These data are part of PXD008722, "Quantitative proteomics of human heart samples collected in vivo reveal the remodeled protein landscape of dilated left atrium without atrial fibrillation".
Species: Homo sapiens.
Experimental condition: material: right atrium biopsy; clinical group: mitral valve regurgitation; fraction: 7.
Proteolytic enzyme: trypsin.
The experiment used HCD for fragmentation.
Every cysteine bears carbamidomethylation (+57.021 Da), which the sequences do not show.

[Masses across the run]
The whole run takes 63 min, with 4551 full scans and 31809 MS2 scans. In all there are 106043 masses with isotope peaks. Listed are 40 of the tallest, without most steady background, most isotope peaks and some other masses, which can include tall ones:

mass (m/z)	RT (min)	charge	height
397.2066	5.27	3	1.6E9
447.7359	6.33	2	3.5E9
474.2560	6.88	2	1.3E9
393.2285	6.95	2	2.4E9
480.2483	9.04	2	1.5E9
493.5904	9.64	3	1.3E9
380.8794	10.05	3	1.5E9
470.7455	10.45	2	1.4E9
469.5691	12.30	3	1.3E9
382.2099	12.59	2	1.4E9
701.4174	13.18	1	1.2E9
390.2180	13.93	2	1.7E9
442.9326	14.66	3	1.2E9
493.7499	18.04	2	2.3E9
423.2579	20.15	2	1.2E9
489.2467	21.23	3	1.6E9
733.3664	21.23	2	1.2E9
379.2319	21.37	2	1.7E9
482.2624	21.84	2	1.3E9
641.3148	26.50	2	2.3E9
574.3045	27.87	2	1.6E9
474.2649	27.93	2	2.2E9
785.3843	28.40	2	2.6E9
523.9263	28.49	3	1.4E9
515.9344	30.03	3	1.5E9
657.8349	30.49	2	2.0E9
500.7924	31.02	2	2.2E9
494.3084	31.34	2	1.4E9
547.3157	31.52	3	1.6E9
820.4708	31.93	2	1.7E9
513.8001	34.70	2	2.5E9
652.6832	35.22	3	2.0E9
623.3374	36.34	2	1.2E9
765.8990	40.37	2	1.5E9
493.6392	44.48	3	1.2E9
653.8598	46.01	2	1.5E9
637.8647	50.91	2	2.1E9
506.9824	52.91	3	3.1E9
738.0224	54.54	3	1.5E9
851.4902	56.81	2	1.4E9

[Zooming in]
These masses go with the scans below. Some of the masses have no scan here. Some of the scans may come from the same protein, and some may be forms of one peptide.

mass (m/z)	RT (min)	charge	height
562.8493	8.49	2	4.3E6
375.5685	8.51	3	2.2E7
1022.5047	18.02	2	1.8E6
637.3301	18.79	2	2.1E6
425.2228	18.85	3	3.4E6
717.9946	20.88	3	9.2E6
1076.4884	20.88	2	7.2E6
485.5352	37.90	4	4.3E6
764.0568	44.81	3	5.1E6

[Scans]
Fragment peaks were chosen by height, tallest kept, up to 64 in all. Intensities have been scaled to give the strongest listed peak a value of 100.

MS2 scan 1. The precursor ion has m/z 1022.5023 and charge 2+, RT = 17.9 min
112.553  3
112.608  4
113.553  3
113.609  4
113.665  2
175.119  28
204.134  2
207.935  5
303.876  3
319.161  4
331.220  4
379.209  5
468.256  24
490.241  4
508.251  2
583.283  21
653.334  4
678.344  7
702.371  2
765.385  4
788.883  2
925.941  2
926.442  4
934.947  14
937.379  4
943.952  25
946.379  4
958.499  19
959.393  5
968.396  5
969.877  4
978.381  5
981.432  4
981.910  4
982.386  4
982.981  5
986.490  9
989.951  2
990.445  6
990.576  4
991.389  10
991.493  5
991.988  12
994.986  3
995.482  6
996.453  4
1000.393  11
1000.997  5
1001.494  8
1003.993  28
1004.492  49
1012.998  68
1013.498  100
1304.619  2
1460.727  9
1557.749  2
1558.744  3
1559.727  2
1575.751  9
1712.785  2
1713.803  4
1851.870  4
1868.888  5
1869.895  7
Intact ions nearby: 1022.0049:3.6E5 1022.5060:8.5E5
Annotated peaks: {"y1 +R": 175.119, "y2 +R": 331.220, "y13": 1460.727, "y14 +D": 1575.751, "y17²⁺ +PVD": 943.952, "b4": 468.256, "b5 +D": 583.283, "b16": 1712.785, "b17 +R": 1868.888, "b17²⁺": 934.947, "y14-H2O": 1557.749, "b17-NH3": 1851.870, "b17-H2O²⁺": 925.941, "b17-NH3²⁺": 926.442, "parent-H2O²⁺": 1012.998, "parent-NH3²⁺": 1013.498, "y14-H2O 13C": 1558.744, "b17 13C": 1869.895}
Top candidate: RPVDDGGSEITGYHVERR with an M+1 precursor
Chance of being right: 55%
Source protein: Titin (TTN, Q8WZ42), if the peptide is right

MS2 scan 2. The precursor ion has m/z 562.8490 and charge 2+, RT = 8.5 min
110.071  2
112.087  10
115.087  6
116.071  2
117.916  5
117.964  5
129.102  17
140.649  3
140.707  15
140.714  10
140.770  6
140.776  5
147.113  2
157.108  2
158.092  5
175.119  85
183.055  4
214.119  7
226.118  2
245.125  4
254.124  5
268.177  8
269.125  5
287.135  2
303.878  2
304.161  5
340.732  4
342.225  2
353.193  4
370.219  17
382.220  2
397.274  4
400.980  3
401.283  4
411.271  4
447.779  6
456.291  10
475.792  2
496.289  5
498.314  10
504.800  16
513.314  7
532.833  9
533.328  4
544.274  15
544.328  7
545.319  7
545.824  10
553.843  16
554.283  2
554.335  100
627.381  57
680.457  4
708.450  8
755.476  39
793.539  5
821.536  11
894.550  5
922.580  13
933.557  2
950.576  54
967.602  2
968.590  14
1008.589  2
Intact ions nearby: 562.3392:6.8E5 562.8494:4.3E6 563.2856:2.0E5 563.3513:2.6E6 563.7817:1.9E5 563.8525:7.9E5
Annotated peaks: {"y1 +R": 175.119, "y2 +E": 304.161, "y5 +PII": 627.381, "y6 +K": 755.476, "y7²⁺ +R": 456.291, "y8²⁺ +N": 513.314, "b2 +VN": 214.119, "b3 +R": 370.219, "b4 +K": 498.314, "b6 +PI": 708.450, "b7 +I": 821.536, "b7²⁺": 411.271, "b8 +E": 950.576, "b8²⁺": 475.792, "y1-H2O": 157.108, "y1-NH3": 158.092, "y2-NH3": 287.135, "y7-NH3": 894.550, "y7-NH3²⁺": 447.779, "y8-NH3": 1008.589, "y8-NH3²⁺": 504.800, "b3-NH3": 353.193, "b8-NH3": 933.557, "a3": 342.225, "a6": 680.457, "a7": 793.539, "a8": 922.580, "parent-H2O²⁺": 553.843, "parent-NH3²⁺": 554.335, "Imm-R-NH3": 112.087}
Top candidate: VNRKPIIER
Chance of being right: 99%
Source protein: Titin (TTN, Q8WZ42)

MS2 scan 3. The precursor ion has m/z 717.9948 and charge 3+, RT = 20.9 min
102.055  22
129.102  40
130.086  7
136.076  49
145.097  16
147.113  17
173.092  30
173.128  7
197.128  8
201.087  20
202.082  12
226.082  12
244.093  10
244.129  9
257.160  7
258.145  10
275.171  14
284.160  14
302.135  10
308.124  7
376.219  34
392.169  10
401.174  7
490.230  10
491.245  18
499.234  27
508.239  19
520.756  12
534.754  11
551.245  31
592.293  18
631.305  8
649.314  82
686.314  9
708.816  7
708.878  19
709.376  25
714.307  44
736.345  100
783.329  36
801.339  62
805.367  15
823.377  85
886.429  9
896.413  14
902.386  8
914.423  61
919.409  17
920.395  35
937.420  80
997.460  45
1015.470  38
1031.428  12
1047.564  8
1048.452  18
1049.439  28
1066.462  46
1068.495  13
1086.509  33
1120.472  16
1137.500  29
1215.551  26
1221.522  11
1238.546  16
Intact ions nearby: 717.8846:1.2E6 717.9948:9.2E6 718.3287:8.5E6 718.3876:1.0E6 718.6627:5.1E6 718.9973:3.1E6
Annotated peaks: {"y1 +K": 147.113, "y2 +Q": 275.171, "y3 +T": 376.219, "y4 +D": 491.245, "y5 +T": 592.293, "y6 +G": 649.314, "y7 +S": 736.345, "y8 +S": 823.377, "y9 +N": 937.420, "y10 +E": 1066.462, "y11 +A": 1137.500, "y12 +T": 1238.546, "b2 +KD": 244.129, "b5 +SGY": 551.245, "b6 +Y": 714.307, "b7 +S": 801.339, "b7²⁺": 401.174, "b8 +L": 914.423, "b9 +T": 1015.470, "b9²⁺": 508.239, "b10 +A": 1086.509, "b11 +E": 1215.551, "b13²⁺ +NS": 708.816, "y1-H2O": 129.102, "y1-NH3": 130.086, "y2-H2O": 257.160, "y2-NH3": 258.145, "y6-H2O": 631.305, "y8-H2O": 805.367, "y9-H2O": 919.409, "y9-NH3": 920.395, "y10-H2O": 1048.452, "y10-NH3": 1049.439, "y11-NH3": 1120.472, "y12-NH3": 1221.522, "b7-H2O": 783.329, "b7-H2O²⁺": 392.169, "b8-H2O": 896.413, "b9-H2O": 997.460, "b9-H2O²⁺": 499.234, "b10-H2O": 1068.495, "b10-H2O²⁺": 534.754, "a6": 686.314, "a8": 886.429, "int. TA-CO": 145.097, "int. TA": 173.092, "int. AE": 201.087, "int. NS": 202.082, "int. EN-H2O": 226.082, "int. EN": 244.093, "int. TAE": 302.135, "int. SGY": 308.124, "Imm-E": 102.055, "Imm-Y": 136.076}
Top candidate: KDSGYYSLTAENSSGTDTQK
Chance of being right: 99%
Source protein: Titin (TTN, Q8WZ42)

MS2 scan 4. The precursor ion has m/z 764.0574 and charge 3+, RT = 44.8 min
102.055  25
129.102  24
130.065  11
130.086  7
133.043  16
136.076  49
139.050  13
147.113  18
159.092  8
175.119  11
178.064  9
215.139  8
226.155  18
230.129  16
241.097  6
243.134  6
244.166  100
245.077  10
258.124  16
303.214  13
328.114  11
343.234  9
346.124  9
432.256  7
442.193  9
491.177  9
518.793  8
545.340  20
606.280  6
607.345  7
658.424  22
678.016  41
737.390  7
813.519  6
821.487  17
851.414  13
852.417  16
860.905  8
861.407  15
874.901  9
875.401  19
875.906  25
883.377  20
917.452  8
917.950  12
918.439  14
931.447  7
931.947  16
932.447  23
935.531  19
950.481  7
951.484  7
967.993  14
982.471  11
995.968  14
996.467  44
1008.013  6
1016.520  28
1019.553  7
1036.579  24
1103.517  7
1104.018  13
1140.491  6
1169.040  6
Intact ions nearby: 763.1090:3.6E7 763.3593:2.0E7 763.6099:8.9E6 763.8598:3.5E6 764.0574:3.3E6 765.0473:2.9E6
Annotated peaks: {"y1 +R": 175.119, "y2 +K": 303.214, "y3 +E": 432.256, "y4 +L": 545.340, "y5 +I": 658.424, "y6 +Y": 821.487, "y7 +N": 935.531, "y8 +T": 1036.579, "y8²⁺": 518.793, "y17²⁺": 967.993, "y18²⁺ +P": 1016.520, "y18³⁺": 678.016, "b2 +WA": 258.124, "b11": 1140.491, "y8-NH3": 1019.553, "y18-NH3²⁺": 1008.013, "a2": 230.129, "Imm-E": 102.055, "Imm-Y": 136.076, "Imm-W": 159.092}
Top candidate: WAPPKDDGGSEITNYILEKR with an M+1 precursor
Chance of being right: 99%
Source protein: Titin (TTN, Q8WZ42)

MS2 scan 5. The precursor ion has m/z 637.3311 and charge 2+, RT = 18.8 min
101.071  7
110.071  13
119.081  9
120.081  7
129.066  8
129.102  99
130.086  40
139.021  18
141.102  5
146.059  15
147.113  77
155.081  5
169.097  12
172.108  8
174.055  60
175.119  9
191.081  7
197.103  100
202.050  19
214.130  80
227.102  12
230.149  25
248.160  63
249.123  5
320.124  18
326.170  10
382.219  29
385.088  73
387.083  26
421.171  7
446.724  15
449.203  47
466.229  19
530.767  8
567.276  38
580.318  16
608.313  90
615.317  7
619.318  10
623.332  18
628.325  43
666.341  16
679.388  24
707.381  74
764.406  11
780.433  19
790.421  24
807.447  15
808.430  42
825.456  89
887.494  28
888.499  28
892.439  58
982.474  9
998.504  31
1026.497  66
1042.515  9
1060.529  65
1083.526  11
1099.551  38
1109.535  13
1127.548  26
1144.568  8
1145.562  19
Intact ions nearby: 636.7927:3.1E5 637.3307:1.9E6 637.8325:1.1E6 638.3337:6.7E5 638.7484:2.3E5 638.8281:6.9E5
Annotated peaks: {"y1 +K": 147.113, "y2 +T": 248.160, "y3 +W(+31.99)": 466.229, "y4 +T": 567.276, "y5 +V": 666.341, "y7 +PE": 892.439, "y7²⁺": 446.724, "y9 +PA": 1060.529, "y9²⁺": 530.767, "b2 +GR": 214.130, "b4 +PA": 382.219, "b6 +PE": 608.313, "b7 +V": 707.381, "b8 +T": 808.430, "b9 +W(+31.99)": 1026.497, "b10 +T": 1127.548, "y1-H2O": 129.102, "y1-NH3": 130.086, "y2-H2O": 230.149, "y3-NH3": 449.203, "y9-H2O": 1042.515, "b2-NH3": 197.103, "b8-H2O": 790.421, "b10-H2O": 1109.535, "a6": 580.318, "a7": 679.388, "a8": 780.433, "a9": 998.504, "a10": 1099.551, "parent-H2O²⁺": 628.325, "int. PA-CO": 141.102, "int. PA": 169.097, "int. PE": 227.102, "int. TW(+31.99)": 320.124, "int. PEV": 326.170, "int. TW(+31.99)T": 421.171}
Top candidate: GRPAPEVTW(+31.99)TK
Chance of being right: 90%
Source protein: Titin (TTN, Q8WZ42)

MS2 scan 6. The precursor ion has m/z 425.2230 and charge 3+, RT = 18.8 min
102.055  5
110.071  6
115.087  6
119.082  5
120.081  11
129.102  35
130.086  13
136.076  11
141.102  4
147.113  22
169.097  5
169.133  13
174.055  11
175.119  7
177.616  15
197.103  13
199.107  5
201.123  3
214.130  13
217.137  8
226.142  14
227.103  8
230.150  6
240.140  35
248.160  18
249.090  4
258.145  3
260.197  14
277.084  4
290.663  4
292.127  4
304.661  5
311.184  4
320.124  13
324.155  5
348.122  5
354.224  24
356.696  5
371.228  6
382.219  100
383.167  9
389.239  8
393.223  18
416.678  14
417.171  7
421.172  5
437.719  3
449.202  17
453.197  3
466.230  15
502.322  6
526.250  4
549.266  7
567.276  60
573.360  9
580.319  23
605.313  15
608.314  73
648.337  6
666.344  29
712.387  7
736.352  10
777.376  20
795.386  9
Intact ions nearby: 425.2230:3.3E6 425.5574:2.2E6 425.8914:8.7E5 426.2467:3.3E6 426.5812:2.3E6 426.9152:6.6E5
Same neutral mass as scan 5, at another charge and at about the same time. Shared peaks include that scan's b2, b4, b6, y1, y2, y3, y4 and y5.
Annotated peaks: {"y1 +K": 147.113, "y2 +T": 248.160, "y3 +W(+31.99)": 466.230, "y4 +T": 567.276, "y5 +V": 666.344, "y6 +E": 795.386, "b2 +GR": 214.130, "b3 +P": 311.184, "b4 +A": 382.219, "b5²⁺ +P": 240.140, "b6 +E": 608.314, "b6²⁺": 304.661, "y1-H2O": 129.102, "y1-NH3": 130.086, "y2-H2O": 230.150, "y3-NH3": 449.202, "y4-H2O": 549.266, "y5-H2O": 648.337, "y6-H2O": 777.376, "y7-H2O²⁺": 437.719, "b2-NH3": 197.103, "a4": 354.224, "a6": 580.319, "int. PA-CO": 141.102, "int. PA": 169.097, "int. PE-CO": 199.107, "int. VT": 201.123, "int. PE": 227.103, "int. TW(+31.99)-CO": 292.127, "int. TW(+31.99)": 320.124, "int. TW(+31.99)T": 421.172, "Imm-E": 102.055}
Top candidate: GRPAPEVTW(+31.99)TK
Chance of being right: 90%
Source protein: Titin (TTN, Q8WZ42)

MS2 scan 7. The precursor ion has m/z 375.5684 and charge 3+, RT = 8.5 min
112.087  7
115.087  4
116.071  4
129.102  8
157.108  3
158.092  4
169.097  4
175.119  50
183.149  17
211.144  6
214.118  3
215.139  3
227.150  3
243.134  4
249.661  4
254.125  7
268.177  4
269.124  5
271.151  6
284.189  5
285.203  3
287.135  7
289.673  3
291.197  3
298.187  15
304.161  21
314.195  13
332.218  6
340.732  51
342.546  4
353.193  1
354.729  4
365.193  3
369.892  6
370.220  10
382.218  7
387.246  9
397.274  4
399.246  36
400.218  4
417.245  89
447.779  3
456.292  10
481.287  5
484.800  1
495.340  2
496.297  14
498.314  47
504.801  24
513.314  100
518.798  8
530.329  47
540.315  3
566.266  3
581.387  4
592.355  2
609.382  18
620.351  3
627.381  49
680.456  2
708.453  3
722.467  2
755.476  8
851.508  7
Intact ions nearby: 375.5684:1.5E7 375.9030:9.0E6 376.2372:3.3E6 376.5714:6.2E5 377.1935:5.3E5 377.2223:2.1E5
Same neutral mass as scan 2, at another charge and at about the same time. The peaks in common include scan 2's b4, b6, y1, y2, y5, y6, y7²⁺ and y8²⁺.
Annotated peaks: {"y1 +R": 175.119, "y2 +E": 304.161, "y3 +I": 417.245, "y4 +I": 530.329, "y5 +P": 627.381, "y5²⁺": 314.195, "y6 +K": 755.476, "y7²⁺ +R": 456.292, "y8²⁺ +N": 513.314, "y8³⁺": 342.546, "b2 +VN": 214.118, "b3 +R": 370.220, "b4 +K": 498.314, "b4²⁺": 249.661, "b5²⁺ +P": 298.187, "b6 +I": 708.453, "b6²⁺": 354.729, "y1-H2O": 157.108, "y1-NH3": 158.092, "y2-NH3": 287.135, "y3-NH3": 400.218, "y7-NH3²⁺": 447.779, "y8-NH3²⁺": 504.801, "b3-NH3": 353.193, "b4-NH3": 481.287, "b5-NH3²⁺": 289.673, "a6": 680.456, "parent-NH3³⁺": 369.892, "int. PI-CO": 183.149, "int. PI": 211.144, "int. IE-CO": 215.139, "int. IE": 243.134, "int. NR": 271.151, "int. RK": 285.203, "int. NRK": 399.246, "int. RKPI": 495.340, "int. NRKP": 496.297, "Imm-R-NH3": 112.087}
Top candidate: VNRKPIIER
Chance of being right: 99%
Source protein: Titin (TTN, Q8WZ42)

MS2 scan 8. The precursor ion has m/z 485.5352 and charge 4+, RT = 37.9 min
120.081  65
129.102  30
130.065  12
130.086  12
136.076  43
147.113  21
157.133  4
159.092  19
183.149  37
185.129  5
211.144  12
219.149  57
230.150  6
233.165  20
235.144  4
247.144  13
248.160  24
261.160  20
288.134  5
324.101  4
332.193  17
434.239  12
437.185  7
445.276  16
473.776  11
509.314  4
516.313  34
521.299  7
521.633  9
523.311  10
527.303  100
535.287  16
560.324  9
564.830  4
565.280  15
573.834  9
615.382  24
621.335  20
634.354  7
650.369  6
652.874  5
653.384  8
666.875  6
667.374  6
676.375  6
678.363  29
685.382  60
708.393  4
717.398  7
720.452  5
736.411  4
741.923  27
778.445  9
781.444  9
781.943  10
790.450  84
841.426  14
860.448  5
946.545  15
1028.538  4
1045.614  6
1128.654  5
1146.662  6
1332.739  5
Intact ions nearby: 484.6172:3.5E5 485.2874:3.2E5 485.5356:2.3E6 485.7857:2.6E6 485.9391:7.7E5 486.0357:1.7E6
Annotated peaks: {"y1 +K": 147.113, "y2 +T": 248.160, "y3 +W": 434.239, "y4 +T": 535.287, "y5 +V": 634.354, "y7 +PE": 860.448, "y9 +PA": 1028.538, "y11²⁺ +GR": 621.335, "y12²⁺ +K": 685.382, "y13²⁺ +I": 741.923, "y14²⁺ +P": 790.450, "y14³⁺": 527.303, "y15³⁺ +V": 560.324, "b2 +IF": 261.160, "b12²⁺": 653.384, "y1-H2O": 129.102, "y1-NH3": 130.086, "y2-H2O": 230.150, "y12-H2O²⁺": 676.375, "y14-H2O²⁺": 781.444, "y14-NH3²⁺": 781.943, "a2": 233.165, "int. PI-CO": 183.149, "int. PI": 211.144, "int. FV-CO": 219.149, "int. FV": 247.144, "int. TW": 288.134, "Imm-F": 120.081, "Imm-W": 159.092}
Top candidate: IFVPIKGRPAPEVTWTK
Chance of being right: 99%
Source protein: Titin (TTN, Q8WZ42)

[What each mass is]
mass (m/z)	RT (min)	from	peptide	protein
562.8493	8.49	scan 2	VNRKPIIER	TTN
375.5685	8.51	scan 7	VNRKPIIER	TTN
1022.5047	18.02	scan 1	RPVDDGGSEITGYHVERR with an M+1 precursor (uncertain)	TTN, if the peptide is right
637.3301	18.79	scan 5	GRPAPEVTW(+31.99)TK	TTN
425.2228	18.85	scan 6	GRPAPEVTW(+31.99)TK	TTN
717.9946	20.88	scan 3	KDSGYYSLTAENSSGTDTQK	TTN
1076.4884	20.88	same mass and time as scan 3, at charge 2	KDSGYYSLTAENSSGTDTQK	TTN
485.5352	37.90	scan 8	IFVPIKGRPAPEVTWTK	TTN
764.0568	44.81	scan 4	WAPPKDDGGSEITNYILEKR with an M+1 precursor	TTN

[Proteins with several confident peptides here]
- Scans 2, 3, 4, 5, 6, 7 and 8: 5 peptides of Titin (TTN, Q8WZ42). These scans cover residues 19891-19910, 20464-20472, 21024-21043 and 21723-21739 of its 34350 residues. Scan 1 may belong here too.